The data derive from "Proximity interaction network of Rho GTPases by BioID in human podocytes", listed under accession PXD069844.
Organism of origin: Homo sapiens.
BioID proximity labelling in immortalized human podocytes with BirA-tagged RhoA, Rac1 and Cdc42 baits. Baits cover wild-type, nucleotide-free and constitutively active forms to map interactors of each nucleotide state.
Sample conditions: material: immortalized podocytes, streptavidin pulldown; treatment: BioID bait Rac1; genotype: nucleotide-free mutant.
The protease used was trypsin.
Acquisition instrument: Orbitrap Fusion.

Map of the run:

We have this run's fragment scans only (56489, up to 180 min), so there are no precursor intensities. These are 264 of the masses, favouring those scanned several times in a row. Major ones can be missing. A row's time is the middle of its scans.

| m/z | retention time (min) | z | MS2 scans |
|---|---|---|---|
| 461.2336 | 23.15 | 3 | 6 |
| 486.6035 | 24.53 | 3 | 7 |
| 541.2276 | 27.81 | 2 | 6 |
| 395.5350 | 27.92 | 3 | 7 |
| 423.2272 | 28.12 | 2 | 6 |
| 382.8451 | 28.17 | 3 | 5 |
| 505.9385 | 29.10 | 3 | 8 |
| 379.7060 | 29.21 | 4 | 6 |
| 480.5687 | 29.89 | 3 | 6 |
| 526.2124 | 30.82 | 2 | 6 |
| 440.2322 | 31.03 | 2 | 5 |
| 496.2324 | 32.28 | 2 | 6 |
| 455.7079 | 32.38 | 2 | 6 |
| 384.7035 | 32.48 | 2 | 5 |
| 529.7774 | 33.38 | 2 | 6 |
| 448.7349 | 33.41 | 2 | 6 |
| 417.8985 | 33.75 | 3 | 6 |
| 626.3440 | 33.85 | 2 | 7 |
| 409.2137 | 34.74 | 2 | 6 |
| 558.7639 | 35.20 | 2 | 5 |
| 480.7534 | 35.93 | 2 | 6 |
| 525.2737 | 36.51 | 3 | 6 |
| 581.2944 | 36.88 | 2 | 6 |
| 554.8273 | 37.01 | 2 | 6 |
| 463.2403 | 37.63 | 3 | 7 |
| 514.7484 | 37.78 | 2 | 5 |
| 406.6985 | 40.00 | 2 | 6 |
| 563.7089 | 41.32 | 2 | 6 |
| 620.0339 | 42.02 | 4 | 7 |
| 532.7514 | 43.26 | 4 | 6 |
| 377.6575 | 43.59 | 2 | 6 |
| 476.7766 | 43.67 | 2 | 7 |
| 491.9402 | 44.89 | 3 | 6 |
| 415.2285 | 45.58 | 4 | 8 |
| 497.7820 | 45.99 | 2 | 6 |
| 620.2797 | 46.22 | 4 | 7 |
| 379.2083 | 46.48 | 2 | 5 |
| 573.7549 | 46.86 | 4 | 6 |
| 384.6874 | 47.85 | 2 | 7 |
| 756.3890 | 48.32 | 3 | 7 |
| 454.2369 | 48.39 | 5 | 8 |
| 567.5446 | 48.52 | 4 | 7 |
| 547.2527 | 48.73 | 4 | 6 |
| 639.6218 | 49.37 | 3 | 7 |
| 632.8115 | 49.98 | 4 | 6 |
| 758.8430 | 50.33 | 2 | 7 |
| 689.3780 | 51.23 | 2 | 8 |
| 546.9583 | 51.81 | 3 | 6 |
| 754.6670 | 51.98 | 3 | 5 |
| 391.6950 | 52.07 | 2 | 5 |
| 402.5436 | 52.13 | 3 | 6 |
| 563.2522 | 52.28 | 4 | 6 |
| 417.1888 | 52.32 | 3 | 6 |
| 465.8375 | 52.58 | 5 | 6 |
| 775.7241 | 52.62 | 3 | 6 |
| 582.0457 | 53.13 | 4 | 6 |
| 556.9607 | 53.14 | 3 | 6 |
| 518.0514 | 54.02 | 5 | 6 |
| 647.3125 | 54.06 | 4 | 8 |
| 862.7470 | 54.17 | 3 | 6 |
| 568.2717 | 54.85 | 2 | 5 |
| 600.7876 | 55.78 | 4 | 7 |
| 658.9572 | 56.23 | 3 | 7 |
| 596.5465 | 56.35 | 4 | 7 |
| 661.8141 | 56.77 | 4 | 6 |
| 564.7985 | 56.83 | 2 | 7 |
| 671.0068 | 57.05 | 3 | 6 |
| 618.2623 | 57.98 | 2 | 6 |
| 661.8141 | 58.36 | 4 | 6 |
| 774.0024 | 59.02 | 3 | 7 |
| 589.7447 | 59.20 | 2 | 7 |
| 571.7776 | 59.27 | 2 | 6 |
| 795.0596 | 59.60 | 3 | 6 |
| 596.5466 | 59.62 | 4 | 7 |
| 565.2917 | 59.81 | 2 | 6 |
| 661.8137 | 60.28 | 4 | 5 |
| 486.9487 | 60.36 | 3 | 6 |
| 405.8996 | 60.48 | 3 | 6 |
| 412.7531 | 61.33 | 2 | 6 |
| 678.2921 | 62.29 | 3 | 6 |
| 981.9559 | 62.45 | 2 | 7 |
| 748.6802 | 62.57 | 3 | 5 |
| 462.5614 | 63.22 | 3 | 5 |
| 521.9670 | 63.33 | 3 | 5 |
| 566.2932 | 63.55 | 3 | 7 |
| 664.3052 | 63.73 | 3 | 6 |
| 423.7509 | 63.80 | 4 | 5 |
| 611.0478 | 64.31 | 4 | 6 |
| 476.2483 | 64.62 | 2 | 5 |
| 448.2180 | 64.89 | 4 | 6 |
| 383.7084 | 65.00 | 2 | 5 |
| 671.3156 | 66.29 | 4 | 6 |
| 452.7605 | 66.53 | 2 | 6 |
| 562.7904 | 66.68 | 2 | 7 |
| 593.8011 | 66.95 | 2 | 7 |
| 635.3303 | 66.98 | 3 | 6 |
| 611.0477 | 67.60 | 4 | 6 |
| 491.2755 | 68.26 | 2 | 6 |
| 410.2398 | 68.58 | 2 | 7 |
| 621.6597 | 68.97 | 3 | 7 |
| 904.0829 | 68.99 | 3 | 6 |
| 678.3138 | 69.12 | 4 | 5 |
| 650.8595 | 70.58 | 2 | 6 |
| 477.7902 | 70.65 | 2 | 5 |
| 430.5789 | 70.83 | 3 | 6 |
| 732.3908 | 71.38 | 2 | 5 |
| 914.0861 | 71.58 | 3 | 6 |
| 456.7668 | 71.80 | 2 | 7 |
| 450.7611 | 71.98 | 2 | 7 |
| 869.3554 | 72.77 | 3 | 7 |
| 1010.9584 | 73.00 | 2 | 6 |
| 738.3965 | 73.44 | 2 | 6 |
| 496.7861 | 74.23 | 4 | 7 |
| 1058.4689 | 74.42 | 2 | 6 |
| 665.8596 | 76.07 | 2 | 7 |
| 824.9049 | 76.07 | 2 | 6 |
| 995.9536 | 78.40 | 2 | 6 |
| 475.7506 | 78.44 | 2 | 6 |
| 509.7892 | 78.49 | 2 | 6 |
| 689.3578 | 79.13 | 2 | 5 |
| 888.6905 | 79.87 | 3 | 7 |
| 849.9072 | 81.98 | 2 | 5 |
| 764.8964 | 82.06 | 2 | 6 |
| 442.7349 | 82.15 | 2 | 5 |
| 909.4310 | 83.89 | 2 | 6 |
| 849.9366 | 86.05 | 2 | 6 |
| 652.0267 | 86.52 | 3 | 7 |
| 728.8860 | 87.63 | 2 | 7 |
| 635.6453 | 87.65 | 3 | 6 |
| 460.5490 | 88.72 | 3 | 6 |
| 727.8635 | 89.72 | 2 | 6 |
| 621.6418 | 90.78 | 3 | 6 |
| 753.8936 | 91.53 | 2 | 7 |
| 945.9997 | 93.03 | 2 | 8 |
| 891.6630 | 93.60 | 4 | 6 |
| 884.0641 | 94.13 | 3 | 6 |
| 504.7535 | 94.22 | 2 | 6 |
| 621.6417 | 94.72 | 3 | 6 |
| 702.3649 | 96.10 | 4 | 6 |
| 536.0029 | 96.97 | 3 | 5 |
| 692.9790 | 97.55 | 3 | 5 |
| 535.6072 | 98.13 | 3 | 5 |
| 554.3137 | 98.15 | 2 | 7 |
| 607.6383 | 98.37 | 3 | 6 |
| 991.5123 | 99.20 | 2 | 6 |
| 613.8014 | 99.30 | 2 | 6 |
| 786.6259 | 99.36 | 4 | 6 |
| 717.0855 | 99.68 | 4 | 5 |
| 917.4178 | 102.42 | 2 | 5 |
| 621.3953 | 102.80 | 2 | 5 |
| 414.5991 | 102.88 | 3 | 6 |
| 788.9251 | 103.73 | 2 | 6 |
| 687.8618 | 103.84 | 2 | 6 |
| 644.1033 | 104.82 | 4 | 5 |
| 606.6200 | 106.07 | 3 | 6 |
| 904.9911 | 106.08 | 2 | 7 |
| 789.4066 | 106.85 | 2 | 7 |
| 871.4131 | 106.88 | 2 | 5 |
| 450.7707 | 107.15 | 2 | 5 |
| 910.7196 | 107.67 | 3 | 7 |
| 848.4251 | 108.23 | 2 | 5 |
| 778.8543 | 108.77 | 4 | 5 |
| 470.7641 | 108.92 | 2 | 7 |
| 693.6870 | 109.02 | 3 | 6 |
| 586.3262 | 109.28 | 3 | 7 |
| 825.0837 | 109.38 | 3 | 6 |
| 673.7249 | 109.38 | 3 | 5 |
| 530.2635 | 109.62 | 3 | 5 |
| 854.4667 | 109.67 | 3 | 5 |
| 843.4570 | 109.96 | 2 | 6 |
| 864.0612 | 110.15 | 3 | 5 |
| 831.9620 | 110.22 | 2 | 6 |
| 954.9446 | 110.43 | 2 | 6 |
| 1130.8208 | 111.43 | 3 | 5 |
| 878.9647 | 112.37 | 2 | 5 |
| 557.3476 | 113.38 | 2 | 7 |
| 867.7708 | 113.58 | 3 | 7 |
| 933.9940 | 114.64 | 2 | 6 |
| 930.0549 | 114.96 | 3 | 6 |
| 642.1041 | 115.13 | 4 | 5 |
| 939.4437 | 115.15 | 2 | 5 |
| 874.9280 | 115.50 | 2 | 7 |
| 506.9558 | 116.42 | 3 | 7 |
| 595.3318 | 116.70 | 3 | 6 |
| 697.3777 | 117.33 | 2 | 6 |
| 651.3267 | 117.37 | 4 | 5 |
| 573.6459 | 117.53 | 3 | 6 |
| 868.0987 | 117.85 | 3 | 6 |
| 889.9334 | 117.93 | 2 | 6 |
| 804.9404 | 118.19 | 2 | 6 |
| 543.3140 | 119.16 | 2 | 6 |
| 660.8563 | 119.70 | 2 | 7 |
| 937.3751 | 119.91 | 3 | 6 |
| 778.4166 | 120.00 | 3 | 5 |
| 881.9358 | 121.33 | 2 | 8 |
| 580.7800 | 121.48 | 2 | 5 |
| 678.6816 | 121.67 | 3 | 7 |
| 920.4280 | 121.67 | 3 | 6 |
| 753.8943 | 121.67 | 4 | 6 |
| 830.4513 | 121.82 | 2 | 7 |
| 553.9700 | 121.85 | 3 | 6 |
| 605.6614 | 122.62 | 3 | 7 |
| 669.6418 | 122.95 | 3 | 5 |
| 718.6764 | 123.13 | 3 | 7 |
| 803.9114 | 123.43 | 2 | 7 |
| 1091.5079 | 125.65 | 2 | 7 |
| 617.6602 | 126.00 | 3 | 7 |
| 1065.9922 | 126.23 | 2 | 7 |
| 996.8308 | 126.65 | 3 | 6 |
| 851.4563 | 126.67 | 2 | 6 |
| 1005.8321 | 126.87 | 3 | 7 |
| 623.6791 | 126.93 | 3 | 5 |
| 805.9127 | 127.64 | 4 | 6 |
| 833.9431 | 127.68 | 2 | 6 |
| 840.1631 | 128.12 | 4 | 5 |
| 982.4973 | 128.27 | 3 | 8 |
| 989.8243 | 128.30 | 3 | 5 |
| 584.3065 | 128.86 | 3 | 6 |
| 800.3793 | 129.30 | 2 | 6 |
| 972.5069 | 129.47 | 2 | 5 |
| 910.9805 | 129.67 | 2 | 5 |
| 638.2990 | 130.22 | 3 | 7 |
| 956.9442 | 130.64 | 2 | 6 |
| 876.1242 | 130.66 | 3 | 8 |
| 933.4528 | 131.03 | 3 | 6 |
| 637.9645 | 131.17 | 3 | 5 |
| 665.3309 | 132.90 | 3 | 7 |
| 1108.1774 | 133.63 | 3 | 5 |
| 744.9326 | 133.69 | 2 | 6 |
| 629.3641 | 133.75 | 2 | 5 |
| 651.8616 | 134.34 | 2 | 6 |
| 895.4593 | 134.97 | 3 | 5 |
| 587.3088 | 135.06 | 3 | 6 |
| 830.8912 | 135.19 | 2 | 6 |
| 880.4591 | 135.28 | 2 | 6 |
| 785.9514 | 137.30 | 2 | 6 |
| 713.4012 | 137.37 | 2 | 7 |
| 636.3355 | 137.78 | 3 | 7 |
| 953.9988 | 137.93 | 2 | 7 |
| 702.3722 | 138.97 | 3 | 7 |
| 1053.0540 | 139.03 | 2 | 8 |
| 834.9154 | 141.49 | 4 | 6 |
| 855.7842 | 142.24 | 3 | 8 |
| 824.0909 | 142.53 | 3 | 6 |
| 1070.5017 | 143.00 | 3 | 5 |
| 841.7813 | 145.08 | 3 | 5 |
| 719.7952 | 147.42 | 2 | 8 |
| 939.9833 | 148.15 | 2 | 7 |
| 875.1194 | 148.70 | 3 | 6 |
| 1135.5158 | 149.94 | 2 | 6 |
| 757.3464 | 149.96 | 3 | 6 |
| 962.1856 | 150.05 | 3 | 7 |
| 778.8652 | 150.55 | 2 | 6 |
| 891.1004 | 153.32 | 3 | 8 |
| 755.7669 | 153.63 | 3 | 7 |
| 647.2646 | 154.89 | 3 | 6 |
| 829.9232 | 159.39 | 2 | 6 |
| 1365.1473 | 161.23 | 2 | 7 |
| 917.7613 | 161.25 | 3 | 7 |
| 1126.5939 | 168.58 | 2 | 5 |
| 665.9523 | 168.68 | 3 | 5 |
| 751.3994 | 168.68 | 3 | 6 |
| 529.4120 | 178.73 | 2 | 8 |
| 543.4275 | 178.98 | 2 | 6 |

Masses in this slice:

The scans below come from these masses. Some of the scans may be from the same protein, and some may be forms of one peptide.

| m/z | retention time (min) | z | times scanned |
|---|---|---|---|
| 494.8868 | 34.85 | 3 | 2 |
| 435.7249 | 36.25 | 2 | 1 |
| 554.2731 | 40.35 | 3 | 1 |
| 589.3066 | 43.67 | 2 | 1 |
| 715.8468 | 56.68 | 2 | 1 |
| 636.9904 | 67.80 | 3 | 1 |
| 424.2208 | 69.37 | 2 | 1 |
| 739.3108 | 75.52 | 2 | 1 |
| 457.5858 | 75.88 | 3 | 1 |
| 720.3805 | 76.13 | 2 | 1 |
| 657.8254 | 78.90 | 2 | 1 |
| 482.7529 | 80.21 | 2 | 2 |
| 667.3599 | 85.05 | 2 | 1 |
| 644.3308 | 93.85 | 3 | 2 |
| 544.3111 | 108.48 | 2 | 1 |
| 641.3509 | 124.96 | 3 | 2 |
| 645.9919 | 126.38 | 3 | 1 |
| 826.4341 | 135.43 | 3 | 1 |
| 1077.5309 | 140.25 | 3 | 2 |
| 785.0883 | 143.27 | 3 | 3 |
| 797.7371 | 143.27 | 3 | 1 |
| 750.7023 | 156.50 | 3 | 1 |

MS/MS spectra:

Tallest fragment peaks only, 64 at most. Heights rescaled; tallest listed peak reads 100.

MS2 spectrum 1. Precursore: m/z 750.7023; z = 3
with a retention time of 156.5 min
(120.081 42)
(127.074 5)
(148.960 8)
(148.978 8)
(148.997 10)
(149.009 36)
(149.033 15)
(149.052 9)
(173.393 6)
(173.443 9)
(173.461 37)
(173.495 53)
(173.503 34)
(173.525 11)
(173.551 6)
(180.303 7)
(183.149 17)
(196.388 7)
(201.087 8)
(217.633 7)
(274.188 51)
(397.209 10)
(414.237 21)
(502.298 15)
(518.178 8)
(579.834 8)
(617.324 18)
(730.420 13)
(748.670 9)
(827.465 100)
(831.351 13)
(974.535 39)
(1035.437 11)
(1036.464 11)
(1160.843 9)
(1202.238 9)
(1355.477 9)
Interpretation: EALTDADDFGLQFPLDLDVR
Confidence in the match: 90%
Runners-up: none in contention
From: Phospholipid scramblase 3 (PLSCR3, Q9NRY6)
Annotated peaks: 120.08 = imm. F, 201.09 = b(2), 274.19 = y(2), 397.21 = b(4)-18, 414.24 = y(7)(2+), 502.30 = y(4), 617.32 = y(5), 730.42 = y(6), 827.47 = y(7), 831.35 = b(8), 974.54 = y(8), 1035.44 = b(10)

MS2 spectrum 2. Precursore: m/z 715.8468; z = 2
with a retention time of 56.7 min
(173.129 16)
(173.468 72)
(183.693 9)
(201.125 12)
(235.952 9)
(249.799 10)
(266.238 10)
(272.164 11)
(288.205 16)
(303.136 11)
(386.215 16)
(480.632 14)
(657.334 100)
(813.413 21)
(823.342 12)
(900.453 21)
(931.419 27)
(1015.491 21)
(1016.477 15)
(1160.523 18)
Interpretation: SSQLDSGVPSSPGGR
Confidence in the match: 90%
Runners-up: none in contention
From: Ubiquitin carboxyl-terminal hydrolase 31 (USP31, Q70CQ4)
Annotated peaks: 303.14 = b(3), 386.22 = y(4), 657.33 = y(7), 813.41 = y(9), 900.45 = y(10), 1015.49 = y(11)

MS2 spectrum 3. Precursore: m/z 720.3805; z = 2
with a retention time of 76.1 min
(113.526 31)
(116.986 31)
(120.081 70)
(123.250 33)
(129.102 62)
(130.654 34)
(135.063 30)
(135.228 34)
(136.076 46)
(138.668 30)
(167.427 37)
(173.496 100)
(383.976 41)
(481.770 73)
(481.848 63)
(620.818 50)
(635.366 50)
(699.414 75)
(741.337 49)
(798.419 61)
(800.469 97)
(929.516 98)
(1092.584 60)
Interpretation: LSFYETGEIPRK
Confidence in the match: 90%
Runners-up: none in contention
From: Nucleolar protein 56 (NOP56, O00567)
Annotated peaks: 120.08 = imm. F, 129.10 = y(1)-18, 136.08 = imm. Y, 699.41 = y(6), 741.34 = b(6), 800.47 = y(7), 929.52 = y(8), 1092.58 = y(9)

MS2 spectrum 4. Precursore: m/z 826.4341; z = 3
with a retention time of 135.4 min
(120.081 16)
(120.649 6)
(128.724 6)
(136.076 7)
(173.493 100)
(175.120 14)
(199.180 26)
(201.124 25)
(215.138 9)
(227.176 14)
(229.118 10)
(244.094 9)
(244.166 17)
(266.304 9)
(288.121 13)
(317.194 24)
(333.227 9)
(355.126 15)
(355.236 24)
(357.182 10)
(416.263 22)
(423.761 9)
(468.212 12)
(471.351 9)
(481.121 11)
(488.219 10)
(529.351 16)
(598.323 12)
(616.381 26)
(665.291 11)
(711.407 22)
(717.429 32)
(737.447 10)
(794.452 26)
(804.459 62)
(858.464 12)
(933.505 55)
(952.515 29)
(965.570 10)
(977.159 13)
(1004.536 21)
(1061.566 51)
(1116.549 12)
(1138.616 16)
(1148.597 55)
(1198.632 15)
Interpretation: IIQN(deam)GAIFQETLSGAESTSLVAAR
Confidence in the match: 95%
Runners-up: none in contention
From: Ephrin type-B receptor 2 (EPHB2, P29323)
Annotated peaks: 120.08 = imm. F, 175.12 = y(1), 199.18 = a(2), 201.12 = int(LS), 215.14 = int(TL), 227.18 = b(2), 244.09 = int(QN(deam)), 288.12 = int(AES), 317.19 = y(3), 355.24 = b(3), 416.26 = y(4), 529.35 = y(5), 598.32 = b(6), 616.38 = y(6), 711.41 = b(7), 717.43 = y(7), 804.46 = y(8), 933.51 = y(9), 1004.54 = y(10), 1061.57 = y(11), 1148.60 = y(12)

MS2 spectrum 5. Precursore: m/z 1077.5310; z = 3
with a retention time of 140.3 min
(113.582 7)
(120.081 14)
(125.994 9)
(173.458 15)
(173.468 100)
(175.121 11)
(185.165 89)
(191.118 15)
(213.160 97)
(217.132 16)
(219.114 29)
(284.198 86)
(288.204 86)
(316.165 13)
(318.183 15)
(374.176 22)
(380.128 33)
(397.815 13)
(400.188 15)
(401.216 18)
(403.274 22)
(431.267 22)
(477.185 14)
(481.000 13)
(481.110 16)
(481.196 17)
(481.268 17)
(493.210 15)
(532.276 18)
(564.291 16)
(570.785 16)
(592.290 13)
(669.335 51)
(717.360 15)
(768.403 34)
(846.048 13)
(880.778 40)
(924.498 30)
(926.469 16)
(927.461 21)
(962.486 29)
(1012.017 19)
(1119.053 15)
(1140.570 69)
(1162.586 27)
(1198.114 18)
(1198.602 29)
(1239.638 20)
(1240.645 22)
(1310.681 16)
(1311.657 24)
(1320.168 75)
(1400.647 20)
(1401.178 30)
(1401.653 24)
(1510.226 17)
Interpretation: LVAFC(cm)PFASSQVALENANAVSEGVVHEDLR
Confidence in the match: 99%
Runners-up: none in contention
From: Nucleolar protein 56 (NOP56, O00567)
Annotated peaks: 120.08 = imm. F, 175.12 = y(1), 185.17 = a(2), 191.12 = int(AF-28), 213.16 = b(2), 219.11 = int(AF), 284.20 = b(3), 288.20 = y(2), 316.17 = int(PFA), 318.18 = int(VAF), 380.13 = int(AFC(cm)), 403.27 = a(4), 431.27 = b(4), 477.19 = int(AFC(cm)P), 532.28 = y(4), 564.29 = a(5), 570.79 = y(10)(2+), 592.29 = b(5), 669.34 = y(5), 768.40 = y(6), 924.50 = y(8), 926.47 = y(17)(2+), 1119.05 = y(21)(2+), 1140.57 = y(10), 1162.59 = y(22)(2+), 1198.11 = y(23)(2+), 1239.64 = y(11), 1240.65 = y(11) 13C, 1310.68 = y(12), 1311.66 = y(25)-17(2+), 1320.17 = y(25)(2+), 1400.65 = y(26)(2+)

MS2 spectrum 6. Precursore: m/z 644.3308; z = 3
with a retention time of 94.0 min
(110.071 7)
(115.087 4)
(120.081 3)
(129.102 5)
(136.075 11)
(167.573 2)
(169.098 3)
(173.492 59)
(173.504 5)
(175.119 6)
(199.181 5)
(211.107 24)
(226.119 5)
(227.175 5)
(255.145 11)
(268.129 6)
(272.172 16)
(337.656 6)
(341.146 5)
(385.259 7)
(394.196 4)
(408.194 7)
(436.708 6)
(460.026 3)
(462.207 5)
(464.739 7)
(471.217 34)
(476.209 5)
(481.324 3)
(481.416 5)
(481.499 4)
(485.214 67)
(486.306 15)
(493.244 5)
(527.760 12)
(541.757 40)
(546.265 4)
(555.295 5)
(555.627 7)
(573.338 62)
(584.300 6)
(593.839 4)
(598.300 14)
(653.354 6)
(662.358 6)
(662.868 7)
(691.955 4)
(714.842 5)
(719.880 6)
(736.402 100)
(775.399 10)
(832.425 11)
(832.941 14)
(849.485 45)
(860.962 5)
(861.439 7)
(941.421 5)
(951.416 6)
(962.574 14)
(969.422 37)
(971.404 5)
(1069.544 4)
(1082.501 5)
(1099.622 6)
Interpretation: LN(-nh3)GPQDHSHLLYSTIPR
Confidence in the match: 70%
Runners-up: none in contention
From: Catenin delta-1 (CTNND1, O60716), if the peptide is right
Annotated peaks: 110.07 = imm. H, 136.08 = imm. Y, 175.12 = y(1), 199.18 = int(LL-28), 211.11 = b(2), 226.12 = int(PQ), 227.18 = int(LL), 255.15 = y(2)-17, 268.13 = b(3), 272.17 = y(2), 341.15 = int(PQD), 385.26 = y(3), 476.21 = b(5)-17, 485.21 = b(9)(2+), 486.31 = y(4), 493.24 = b(5), 541.76 = b(10)(2+), 555.30 = y(14)(3+), 555.63 = y(14)(3+) 13C, 573.34 = y(5), 593.84 = y(10)(2+), 598.30 = b(11)(2+), 653.35 = y(11)-18(2+), 662.36 = y(11)(2+), 714.84 = b(13)-17(2+), 719.88 = y(12)(2+), 736.40 = y(6), 775.40 = y(13)-17(2+), 832.43 = y(14)(2+), 849.49 = y(7), 941.42 = a(9), 951.42 = b(9)-18, 962.57 = y(8), 969.42 = b(9), 1082.50 = b(10), 1099.62 = y(9)

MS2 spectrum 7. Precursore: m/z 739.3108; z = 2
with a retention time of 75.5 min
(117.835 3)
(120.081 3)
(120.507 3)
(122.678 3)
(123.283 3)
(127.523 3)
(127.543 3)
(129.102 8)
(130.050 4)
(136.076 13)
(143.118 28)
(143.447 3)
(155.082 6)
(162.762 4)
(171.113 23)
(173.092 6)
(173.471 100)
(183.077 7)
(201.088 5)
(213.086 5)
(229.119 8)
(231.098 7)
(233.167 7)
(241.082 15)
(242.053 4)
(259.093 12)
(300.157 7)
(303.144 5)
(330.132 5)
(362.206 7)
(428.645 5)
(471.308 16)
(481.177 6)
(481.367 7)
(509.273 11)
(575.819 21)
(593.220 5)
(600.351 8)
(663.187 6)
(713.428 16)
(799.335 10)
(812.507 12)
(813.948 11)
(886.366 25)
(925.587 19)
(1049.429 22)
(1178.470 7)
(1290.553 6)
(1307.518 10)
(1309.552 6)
Interpretation: AVEEYSC(cm)EFGSAK
Confidence in the match: 99%
Runners-up: none in contention
From: Isoform B of Solute carrier family 25 member 3 (SLC25A3, Q00325-2)
Annotated peaks: 120.08 = imm. F, 129.10 = y(1)-18, 136.08 = imm. Y, 143.12 = a(2), 171.11 = b(2), 300.16 = b(3), 362.21 = y(4), 509.27 = y(5), 799.34 = y(7), 886.37 = y(8), 1049.43 = y(9), 1178.47 = y(10), 1307.52 = y(11)

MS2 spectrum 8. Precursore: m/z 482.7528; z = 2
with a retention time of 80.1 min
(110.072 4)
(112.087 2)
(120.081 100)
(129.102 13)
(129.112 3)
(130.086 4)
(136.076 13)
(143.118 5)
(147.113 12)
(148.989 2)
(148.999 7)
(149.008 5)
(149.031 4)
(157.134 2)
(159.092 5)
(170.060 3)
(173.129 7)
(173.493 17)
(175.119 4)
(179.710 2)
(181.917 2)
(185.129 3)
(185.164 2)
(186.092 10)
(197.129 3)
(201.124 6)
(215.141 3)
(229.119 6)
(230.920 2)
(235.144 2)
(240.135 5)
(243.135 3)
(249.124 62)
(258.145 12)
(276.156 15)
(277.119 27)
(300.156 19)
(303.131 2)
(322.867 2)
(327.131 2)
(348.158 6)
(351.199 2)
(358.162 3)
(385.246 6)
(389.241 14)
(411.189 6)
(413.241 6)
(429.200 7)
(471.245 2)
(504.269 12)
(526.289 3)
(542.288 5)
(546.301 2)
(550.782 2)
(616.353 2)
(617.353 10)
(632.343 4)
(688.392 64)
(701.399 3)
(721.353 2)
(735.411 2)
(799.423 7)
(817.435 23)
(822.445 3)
Interpretation: FEALDIEK
Confidence in the match: 99%
Runners-up: none in contention
From: Myosin phosphatase Rho-interacting protein (MPRIP, Q6WCQ1)
Annotated peaks: 120.08 = imm. F, 129.10 = y(1)-18, 130.09 = y(1)-17, 147.11 = y(1), 157.13 = int(AL-28), 185.13 = int(AL), 201.12 = int(LD-28), 215.14 = int(IE-28), 229.12 = int(LD), 243.14 = int(IE), 249.12 = a(2), 258.15 = y(2)-18, 276.16 = y(2), 277.12 = b(2), 300.16 = int(ALD), 348.16 = b(3), 358.16 = int(DIE), 389.24 = y(3), 413.24 = int(ALDI), 429.20 = int(EALD), 471.25 = int(LDIE), 504.27 = y(4), 617.35 = y(5), 688.39 = y(6), 799.42 = y(7)-18, 817.44 = y(7)

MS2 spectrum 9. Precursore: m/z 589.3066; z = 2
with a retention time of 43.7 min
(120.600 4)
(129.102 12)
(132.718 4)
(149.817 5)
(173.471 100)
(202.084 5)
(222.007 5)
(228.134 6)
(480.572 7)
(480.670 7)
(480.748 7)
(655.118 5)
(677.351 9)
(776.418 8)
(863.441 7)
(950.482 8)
Interpretation: LNSSVVDTQSK
Confidence in the match: 90%
Runners-up: none in contention
From: Ubiquitin carboxyl-terminal hydrolase 31 (USP31, Q70CQ4)
Annotated peaks: 129.10 = y(1)-18, 228.13 = b(2), 677.35 = y(6), 776.42 = y(7), 863.44 = y(8), 950.48 = y(9)

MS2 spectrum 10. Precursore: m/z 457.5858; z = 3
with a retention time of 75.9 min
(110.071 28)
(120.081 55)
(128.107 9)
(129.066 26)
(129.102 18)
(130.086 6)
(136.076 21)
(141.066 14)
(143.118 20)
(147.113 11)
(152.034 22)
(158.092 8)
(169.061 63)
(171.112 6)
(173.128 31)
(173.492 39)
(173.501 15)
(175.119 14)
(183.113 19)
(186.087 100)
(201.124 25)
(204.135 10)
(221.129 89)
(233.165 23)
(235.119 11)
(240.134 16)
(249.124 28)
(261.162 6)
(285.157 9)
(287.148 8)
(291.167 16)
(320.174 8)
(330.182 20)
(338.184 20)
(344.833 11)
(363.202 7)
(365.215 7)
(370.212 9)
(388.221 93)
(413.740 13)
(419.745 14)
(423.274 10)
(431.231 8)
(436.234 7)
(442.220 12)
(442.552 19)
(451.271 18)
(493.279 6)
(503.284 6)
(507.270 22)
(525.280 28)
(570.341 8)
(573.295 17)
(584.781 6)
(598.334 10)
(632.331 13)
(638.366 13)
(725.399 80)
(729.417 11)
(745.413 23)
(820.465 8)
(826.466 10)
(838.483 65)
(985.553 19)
Interpretation: GQVTFLSIHPSGK
Confidence in the match: 99%
Runners-up: none in contention
From: p21-activated protein kinase-interacting protein 1 (PAK1IP1, Q9NWT1)
Annotated peaks: 110.07 = imm. H, 120.08 = imm. F, 129.10 = y(1)-18, 130.09 = y(1)-17, 147.11 = y(1), 158.09 = a(2), 169.06 = b(2)-17, 173.13 = int(VT-28), 183.11 = int(VT-18), 186.09 = b(2), 201.12 = int(VT), 204.14 = y(2), 221.13 = int(TF-28), 233.17 = int(FL-28), 235.12 = int(HP), 249.12 = int(TF), 261.16 = int(FL), 285.16 = b(3), 291.17 = y(3), 320.17 = int(SIH-18), 338.18 = int(SIH), 363.20 = y(7)(2+), 370.21 = y(4)-18, 388.22 = y(4), 419.75 = y(8)(2+), 451.27 = int(LSIH), 493.28 = y(9)(2+), 507.27 = y(5)-18, 525.28 = y(5), 638.37 = y(6), 725.40 = y(7), 820.47 = y(8)-18, 838.48 = y(8), 985.55 = y(9)

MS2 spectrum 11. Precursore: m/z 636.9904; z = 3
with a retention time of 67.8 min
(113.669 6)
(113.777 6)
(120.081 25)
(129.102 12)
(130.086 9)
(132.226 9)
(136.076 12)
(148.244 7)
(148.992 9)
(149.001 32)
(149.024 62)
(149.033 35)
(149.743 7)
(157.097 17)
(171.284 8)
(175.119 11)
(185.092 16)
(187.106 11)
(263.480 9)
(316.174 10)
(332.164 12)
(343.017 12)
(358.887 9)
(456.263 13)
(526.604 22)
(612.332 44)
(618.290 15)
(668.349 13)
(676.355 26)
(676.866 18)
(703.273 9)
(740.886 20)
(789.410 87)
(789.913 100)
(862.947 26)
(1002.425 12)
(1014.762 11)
Interpretation: SPFPEQPAVSAGERPPSR
Confidence in the match: 90%
Runners-up: none in contention
From: Thrombospondin type-1 domain-containing protein 1 (THSD1, Q9NS62)
Annotated peaks: 120.08 = imm. F, 157.10 = a(2), 175.12 = y(1), 185.09 = b(2), 332.16 = b(3), 456.26 = y(4), 612.33 = y(12)(2+), 676.36 = y(13)(2+), 740.89 = y(14)(2+), 789.41 = y(15)(2+), 789.91 = y(15)(2+) 13C, 862.95 = y(16)(2+)

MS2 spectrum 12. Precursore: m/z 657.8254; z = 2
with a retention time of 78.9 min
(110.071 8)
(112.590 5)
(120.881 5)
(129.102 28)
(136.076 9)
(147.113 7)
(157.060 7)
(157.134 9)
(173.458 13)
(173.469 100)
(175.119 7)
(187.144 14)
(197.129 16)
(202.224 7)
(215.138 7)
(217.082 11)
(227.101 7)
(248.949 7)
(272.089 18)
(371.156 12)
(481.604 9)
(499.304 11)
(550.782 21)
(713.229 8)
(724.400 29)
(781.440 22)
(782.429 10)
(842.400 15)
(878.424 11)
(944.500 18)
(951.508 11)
Interpretation: (fo)-QDVYGPQPQVR
Confidence in the match: 90%
Runners-up: none in contention
From: Catenin delta-1 (CTNND1, O60716)
Annotated peaks: 136.08 = imm. Y, 157.06 = b(1), 175.12 = y(1), 272.09 = b(2), 371.16 = b(3), 499.30 = y(4), 724.40 = y(6), 781.44 = y(7), 944.50 = y(8)

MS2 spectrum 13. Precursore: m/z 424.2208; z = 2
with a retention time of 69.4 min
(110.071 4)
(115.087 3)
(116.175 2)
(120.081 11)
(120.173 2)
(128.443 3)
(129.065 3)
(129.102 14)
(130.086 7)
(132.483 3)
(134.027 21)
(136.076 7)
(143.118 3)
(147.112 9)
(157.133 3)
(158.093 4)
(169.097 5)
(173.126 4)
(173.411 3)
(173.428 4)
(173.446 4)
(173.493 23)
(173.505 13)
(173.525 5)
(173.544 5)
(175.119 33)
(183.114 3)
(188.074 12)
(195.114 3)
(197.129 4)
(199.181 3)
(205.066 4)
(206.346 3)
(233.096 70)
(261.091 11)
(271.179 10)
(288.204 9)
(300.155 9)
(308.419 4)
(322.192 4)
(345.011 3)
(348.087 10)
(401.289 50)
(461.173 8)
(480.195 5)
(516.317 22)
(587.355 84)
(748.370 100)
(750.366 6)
Interpretation: VC(cm)ADLIR
Confidence in the match: 99%
Runners-up: none in contention
From: Small ribosomal subunit protein uS10 (RPS20, P60866)
Annotated peaks: 158.09 = y(1)-17, 175.12 = y(1), 233.10 = a(2), 261.09 = b(2), 271.18 = y(2)-17, 288.20 = y(2), 300.16 = int(ADL), 348.09 = int(C(cm)AD), 401.29 = y(3), 461.17 = int(C(cm)ADL), 516.32 = y(4), 587.36 = y(5), 748.37 = y(6)

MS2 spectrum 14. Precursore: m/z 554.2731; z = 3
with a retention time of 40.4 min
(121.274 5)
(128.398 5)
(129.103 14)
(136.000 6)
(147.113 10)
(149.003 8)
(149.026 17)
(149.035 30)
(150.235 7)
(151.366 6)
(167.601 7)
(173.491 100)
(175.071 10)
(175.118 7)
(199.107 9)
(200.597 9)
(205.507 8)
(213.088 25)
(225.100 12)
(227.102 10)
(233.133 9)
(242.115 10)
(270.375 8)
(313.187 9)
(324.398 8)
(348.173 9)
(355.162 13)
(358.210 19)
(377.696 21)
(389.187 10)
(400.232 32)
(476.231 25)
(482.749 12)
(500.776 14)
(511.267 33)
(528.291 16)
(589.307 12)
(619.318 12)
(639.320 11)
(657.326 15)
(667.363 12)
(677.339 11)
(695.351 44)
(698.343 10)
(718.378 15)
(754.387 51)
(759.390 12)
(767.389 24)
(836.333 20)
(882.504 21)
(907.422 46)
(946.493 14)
Interpretation: AGRPEPSPDPEQPAGR
Confidence in the match: 90%
Runners-up: none in contention
From: Ubiquitin carboxyl-terminal hydrolase 31 (USP31, Q70CQ4)
Annotated peaks: 175.12 = y(1), 348.17 = b(7)(2+), 355.16 = int(PEQ), 377.70 = y(7)(2+), 400.23 = y(4), 511.27 = b(5), 528.29 = y(5), 639.32 = y(6)-18, 657.33 = y(6), 677.34 = b(7)-18, 695.35 = b(7), 754.39 = y(7), 907.42 = b(9)

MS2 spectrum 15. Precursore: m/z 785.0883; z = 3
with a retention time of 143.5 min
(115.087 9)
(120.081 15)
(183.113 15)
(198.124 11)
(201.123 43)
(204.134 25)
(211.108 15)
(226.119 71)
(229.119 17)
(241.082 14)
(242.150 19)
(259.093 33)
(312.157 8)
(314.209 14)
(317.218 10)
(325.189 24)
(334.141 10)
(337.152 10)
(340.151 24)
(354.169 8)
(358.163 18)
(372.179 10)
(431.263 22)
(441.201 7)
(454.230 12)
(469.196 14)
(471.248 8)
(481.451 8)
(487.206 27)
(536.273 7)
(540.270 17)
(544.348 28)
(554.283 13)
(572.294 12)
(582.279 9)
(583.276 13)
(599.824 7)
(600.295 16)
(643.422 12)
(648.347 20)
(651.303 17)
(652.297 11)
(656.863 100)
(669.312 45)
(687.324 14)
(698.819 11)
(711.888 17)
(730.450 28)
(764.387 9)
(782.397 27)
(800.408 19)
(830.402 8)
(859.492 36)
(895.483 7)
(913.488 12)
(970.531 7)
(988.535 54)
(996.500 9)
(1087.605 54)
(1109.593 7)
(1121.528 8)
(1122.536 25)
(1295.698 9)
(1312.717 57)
Interpretation: EVEEISLLQPQVEESVLNLGK
Confidence in the match: 99%
Runners-up: none in contention
From: Nucleolar protein 56 (NOP56, O00567)
Annotated peaks: 198.12 = int(QP-28), 201.12 = a(2), 204.13 = y(2), 211.11 = b(2)-18, 226.12 = int(QP), 229.12 = b(2), 241.08 = int(EE-18), 242.15 = int(LQ), 259.09 = int(EE), 314.21 = int(ISL), 317.22 = y(3), 325.19 = int(PQV), 340.15 = b(3)-18, 354.17 = int(EEI-18), 358.16 = b(3), 372.18 = int(EEI), 431.26 = y(4), 454.23 = int(PQVE), 469.20 = b(4)-18, 471.25 = int(VEEI), 487.21 = b(4), 544.35 = y(5), 572.29 = a(5), 582.28 = b(5)-18, 583.28 = int(PQVEE), 599.82 = y(11)-17(2+), 600.30 = b(5), 643.42 = y(6), 648.35 = y(12)-17(2+), 656.86 = y(12)(2+), 669.31 = b(6)-18, 687.32 = b(6), 711.89 = y(13)-18(2+), 730.45 = y(7), 782.40 = b(7)-18, 800.41 = b(7), 859.49 = y(8), 895.48 = b(8)-18, 913.49 = b(8), 970.53 = y(9)-18, 988.54 = y(9), 1087.61 = y(10), 1295.70 = y(12)-17, 1312.72 = y(12)

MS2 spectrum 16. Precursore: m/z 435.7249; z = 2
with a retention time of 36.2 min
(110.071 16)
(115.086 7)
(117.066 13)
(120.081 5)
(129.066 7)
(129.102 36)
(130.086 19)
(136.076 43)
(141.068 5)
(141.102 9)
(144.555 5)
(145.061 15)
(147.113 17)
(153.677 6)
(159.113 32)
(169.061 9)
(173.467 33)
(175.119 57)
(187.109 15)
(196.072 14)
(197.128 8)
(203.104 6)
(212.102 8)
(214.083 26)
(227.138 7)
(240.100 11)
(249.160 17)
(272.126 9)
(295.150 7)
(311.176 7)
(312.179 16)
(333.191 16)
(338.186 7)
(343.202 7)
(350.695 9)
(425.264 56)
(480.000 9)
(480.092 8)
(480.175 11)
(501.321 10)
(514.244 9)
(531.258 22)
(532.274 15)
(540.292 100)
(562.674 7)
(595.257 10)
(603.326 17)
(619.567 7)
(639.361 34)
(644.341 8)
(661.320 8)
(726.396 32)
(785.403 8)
Interpretation: GSSVDLHR
Confidence in the match: 99%
Runners-up: none in contention
From: Catenin delta-1 (CTNND1, O60716)
Annotated peaks: 110.07 = imm. H, 117.07 = a(2), 145.06 = b(2), 159.11 = int(SV-28), 175.12 = y(1), 187.11 = int(SV), 214.08 = b(3)-18, 295.15 = y(2)-17, 311.18 = y(5)-18(2+), 312.18 = y(2), 425.26 = y(3), 540.29 = y(4), 639.36 = y(5), 726.40 = y(6)

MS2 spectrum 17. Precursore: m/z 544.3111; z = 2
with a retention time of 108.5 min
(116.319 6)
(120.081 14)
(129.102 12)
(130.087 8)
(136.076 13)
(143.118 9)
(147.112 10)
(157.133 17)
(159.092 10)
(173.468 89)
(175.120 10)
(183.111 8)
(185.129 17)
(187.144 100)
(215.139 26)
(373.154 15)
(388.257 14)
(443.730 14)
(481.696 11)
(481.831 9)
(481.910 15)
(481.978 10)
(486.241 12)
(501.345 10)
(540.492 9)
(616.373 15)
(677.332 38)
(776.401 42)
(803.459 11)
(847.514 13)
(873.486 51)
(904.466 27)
Interpretation: TIAWDLLQK
Confidence in the match: 99%
Runners-up: none in contention
From: Ubiquitin carboxyl-terminal hydrolase 31 (USP31, Q70CQ4)
Annotated peaks: 129.10 = y(1)-18, 130.09 = y(1)-17, 147.11 = y(1), 159.09 = imm. W, 187.14 = a(2), 215.14 = b(2), 373.15 = int(AWD), 388.26 = y(3), 501.35 = y(4), 616.37 = y(5), 873.49 = y(7)

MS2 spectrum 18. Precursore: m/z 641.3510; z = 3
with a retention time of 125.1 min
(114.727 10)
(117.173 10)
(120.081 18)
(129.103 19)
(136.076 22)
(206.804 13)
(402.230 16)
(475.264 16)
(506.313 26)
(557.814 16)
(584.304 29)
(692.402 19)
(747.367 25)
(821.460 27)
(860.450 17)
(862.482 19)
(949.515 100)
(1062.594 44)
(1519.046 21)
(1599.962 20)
Interpretation: YPASTVQILGAEK(cm)ALFR
Confidence in the match: 40%
Runners-up: none in contention
From: Nucleolar protein 56 (NOP56, O00567), if the peptide is right
Annotated peaks: 120.08 = imm. F, 136.08 = imm. Y, 402.23 = y(6)-18(2+), 475.26 = y(8)(2+), 506.31 = y(4), 584.30 = int(PASTVQ), 692.40 = y(5), 747.37 = b(7), 821.46 = y(6), 860.45 = b(8), 949.52 = y(8), 1062.59 = y(9)

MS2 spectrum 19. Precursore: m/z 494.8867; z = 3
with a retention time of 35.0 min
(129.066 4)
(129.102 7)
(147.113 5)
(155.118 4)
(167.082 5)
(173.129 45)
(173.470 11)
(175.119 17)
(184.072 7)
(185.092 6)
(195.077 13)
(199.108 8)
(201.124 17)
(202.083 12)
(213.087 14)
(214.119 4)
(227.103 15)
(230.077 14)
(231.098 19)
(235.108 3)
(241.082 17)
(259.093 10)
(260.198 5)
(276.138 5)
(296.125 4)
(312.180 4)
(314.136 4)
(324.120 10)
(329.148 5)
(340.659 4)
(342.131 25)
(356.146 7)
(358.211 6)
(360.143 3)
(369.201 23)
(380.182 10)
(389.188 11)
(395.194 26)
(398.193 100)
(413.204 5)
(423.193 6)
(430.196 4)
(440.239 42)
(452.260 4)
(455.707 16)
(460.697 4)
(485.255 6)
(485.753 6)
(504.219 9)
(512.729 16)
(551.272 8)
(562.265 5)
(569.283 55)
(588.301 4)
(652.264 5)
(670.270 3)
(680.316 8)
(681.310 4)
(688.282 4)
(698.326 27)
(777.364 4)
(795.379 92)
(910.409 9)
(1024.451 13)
Interpretation: EETVNDPEEAGHR
Confidence in the match: 99%
Runners-up: none in contention
From: Nucleolar protein 56 (NOP56, O00567)
Annotated peaks: 129.07 = int(AG), 173.13 = int(TV-28), 175.12 = y(1), 185.09 = int(DP-28), 199.11 = int(PE-28), 201.12 = int(TV), 202.08 = int(ND-28), 213.09 = int(DP), 214.12 = int(VN), 227.10 = int(PE), 230.08 = int(ND), 231.10 = a(2), 241.08 = b(2)-18, 259.09 = b(2), 276.14 = y(5)-18(2+), 312.18 = y(2), 329.15 = int(VND), 340.66 = y(6)-18(2+), 342.13 = b(3)-18, 356.15 = int(PEE), 360.14 = b(3), 369.20 = y(3), 389.19 = y(7)-18(2+), 398.19 = y(7)(2+), 430.20 = int(TVND), 440.24 = y(4), 455.71 = y(8)(2+), 504.22 = y(9)-17(2+), 512.73 = y(9)(2+), 551.27 = y(5)-18, 562.27 = y(10)(2+), 569.28 = y(5), 670.27 = b(6)-18, 680.32 = y(6)-18, 688.28 = b(6), 698.33 = y(6), 777.36 = y(7)-18, 795.38 = y(7), 910.41 = y(8), 1024.45 = y(9)

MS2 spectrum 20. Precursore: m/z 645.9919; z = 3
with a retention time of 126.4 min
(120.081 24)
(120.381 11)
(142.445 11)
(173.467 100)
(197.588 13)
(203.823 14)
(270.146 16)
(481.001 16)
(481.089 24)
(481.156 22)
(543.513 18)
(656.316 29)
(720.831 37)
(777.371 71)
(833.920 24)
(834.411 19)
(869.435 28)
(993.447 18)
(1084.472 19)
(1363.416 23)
Interpretation: TPAILEASAGAIQNLC(cm)AGR with a sodium ion in place of a proton (+21.982 Da) (unlocalised)
Confidence in the match: 25%
Runners-up: none in contention
From: Catenin delta-1 (CTNND1, O60716), if the peptide is right
Annotated peaks: 270.15 = b(3), 720.83 = y(14)(2+), 777.37 = y(15)(2+), 833.92 = y(16)(2+), 869.44 = y(17)(2+)

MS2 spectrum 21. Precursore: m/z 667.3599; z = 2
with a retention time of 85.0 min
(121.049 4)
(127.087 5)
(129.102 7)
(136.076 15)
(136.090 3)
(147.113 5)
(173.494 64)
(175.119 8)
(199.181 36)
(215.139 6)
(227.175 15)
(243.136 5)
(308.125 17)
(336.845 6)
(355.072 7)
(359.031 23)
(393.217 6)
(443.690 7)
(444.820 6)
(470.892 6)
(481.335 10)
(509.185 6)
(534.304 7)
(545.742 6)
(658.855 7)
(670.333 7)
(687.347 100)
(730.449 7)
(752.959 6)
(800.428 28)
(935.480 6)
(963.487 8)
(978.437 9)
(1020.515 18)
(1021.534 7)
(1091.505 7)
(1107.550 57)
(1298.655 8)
Interpretation: LLSGYLPANTER
Confidence in the match: 99%
Runners-up: none in contention
From: TBC1 domain family member 22B (TBC1D22B, Q9NU19)
Annotated peaks: 136.08 = imm. Y, 175.12 = y(1), 199.18 = a(2), 227.18 = b(2), 308.13 = int(SGY), 658.86 = precursor-17(2+), 687.35 = y(6), 800.43 = y(7), 963.49 = y(8), 1020.52 = y(9), 1107.55 = y(10)

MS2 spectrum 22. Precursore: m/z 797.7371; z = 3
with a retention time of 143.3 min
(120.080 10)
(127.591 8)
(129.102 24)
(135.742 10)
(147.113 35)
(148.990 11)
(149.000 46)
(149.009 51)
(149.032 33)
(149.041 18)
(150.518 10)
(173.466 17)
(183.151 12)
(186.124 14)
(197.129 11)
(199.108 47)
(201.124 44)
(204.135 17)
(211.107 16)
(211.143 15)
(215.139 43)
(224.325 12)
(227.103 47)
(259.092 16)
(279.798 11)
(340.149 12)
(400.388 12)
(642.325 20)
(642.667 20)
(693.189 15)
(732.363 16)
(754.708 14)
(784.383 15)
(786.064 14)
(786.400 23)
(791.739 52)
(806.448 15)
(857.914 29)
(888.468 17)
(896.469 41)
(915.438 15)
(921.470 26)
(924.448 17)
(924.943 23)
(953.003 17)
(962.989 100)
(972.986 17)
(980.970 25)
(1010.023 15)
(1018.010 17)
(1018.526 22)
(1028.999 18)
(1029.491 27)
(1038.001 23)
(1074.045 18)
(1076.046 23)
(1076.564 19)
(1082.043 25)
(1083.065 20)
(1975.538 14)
Interpretation: EVEEISLLQPQVEESVLNLGK with a calcium ion in place of two protons (+37.947 Da); the site is not settled
Confidence in the match: 40%
Runners-up: none in contention
From: Nucleolar protein 56 (NOP56, O00567), if the peptide is right
Annotated peaks: 129.10 = y(1)-18, 147.11 = y(1), 186.12 = y(2)-18, 201.12 = a(2), 204.14 = y(2), 211.11 = b(2)-18, 340.15 = b(3)-18, 791.74 = precursor-18(3+), 896.47 = y(16)(2+), 953.00 = y(17)(2+), 1082.04 = y(19)(2+)

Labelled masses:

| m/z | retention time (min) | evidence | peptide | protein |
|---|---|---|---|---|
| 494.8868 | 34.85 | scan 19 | EETVNDPEEAGHR | NOP56 |
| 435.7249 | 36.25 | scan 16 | GSSVDLHR | CTNND1 |
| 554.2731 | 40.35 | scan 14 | AGRPEPSPDPEQPAGR | USP31 |
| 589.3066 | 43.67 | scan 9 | LNSSVVDTQSK | USP31 |
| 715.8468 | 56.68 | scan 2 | SSQLDSGVPSSPGGR | USP31 |
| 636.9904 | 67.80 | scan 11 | SPFPEQPAVSAGERPPSR | THSD1 |
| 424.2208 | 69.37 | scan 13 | VC(cm)ADLIR | RPS20 |
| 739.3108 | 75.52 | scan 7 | AVEEYSC(cm)EFGSAK | SLC25A3 |
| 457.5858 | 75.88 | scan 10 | GQVTFLSIHPSGK | PAK1IP1 |
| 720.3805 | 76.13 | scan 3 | LSFYETGEIPRK | NOP56 |
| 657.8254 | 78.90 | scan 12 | (fo)-QDVYGPQPQVR | CTNND1 |
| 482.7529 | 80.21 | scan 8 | FEALDIEK | MPRIP |
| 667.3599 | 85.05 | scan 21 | LLSGYLPANTER | TBC1D22B |
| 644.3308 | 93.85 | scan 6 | LN(-nh3)GPQDHSHLLYSTIPR (uncertain) | CTNND1, if the peptide is right |
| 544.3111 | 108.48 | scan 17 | TIAWDLLQK | USP31 |
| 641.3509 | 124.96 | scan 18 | YPASTVQILGAEK(cm)ALFR (only a guess) | NOP56, if the peptide is right |
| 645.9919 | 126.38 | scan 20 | TPAILEASAGAIQNLC(cm)AGR and a sodium ion in place of a proton (+21.982 Da), position not fixed by the fragments (only a guess) | CTNND1, if the peptide is right |
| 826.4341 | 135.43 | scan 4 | IIQN(deam)GAIFQETLSGAESTSLVAAR | EPHB2 |
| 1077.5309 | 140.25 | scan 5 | LVAFC(cm)PFASSQVALENANAVSEGVVHEDLR | NOP56 |
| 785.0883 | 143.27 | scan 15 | EVEEISLLQPQVEESVLNLGK | NOP56 |
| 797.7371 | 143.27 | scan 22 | EVEEISLLQPQVEESVLNLGK + a calcium ion in place of two protons (+37.947 Da) (site open) (only a guess) | NOP56, if the peptide is right |
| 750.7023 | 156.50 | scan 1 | EALTDADDFGLQFPLDLDVR | PLSCR3 |

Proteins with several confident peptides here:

- Scans 2, 9, 14 and 17: 4 peptides of Ubiquitin carboxyl-terminal hydrolase 31 (USP31, Q70CQ4). These scans cover residues 163-178, 484-492, 958-968 and 1313-1327 of its 1352 residues.
- Scans 3, 5, 15 and 19: 4 peptides of Nucleolar protein 56 (NOP56, O00567). These scans cover residues 21-41, 48-77, 405-416 and 541-553 of its 594 residues. Scans 18 and 22 may belong here too.
- Scans 12 and 16: 2 peptides of Catenin delta-1 (CTNND1, O60716). These scans cover residues 254-264 and 267-274 of its 968 residues. Scans 6 and 20 may belong here too.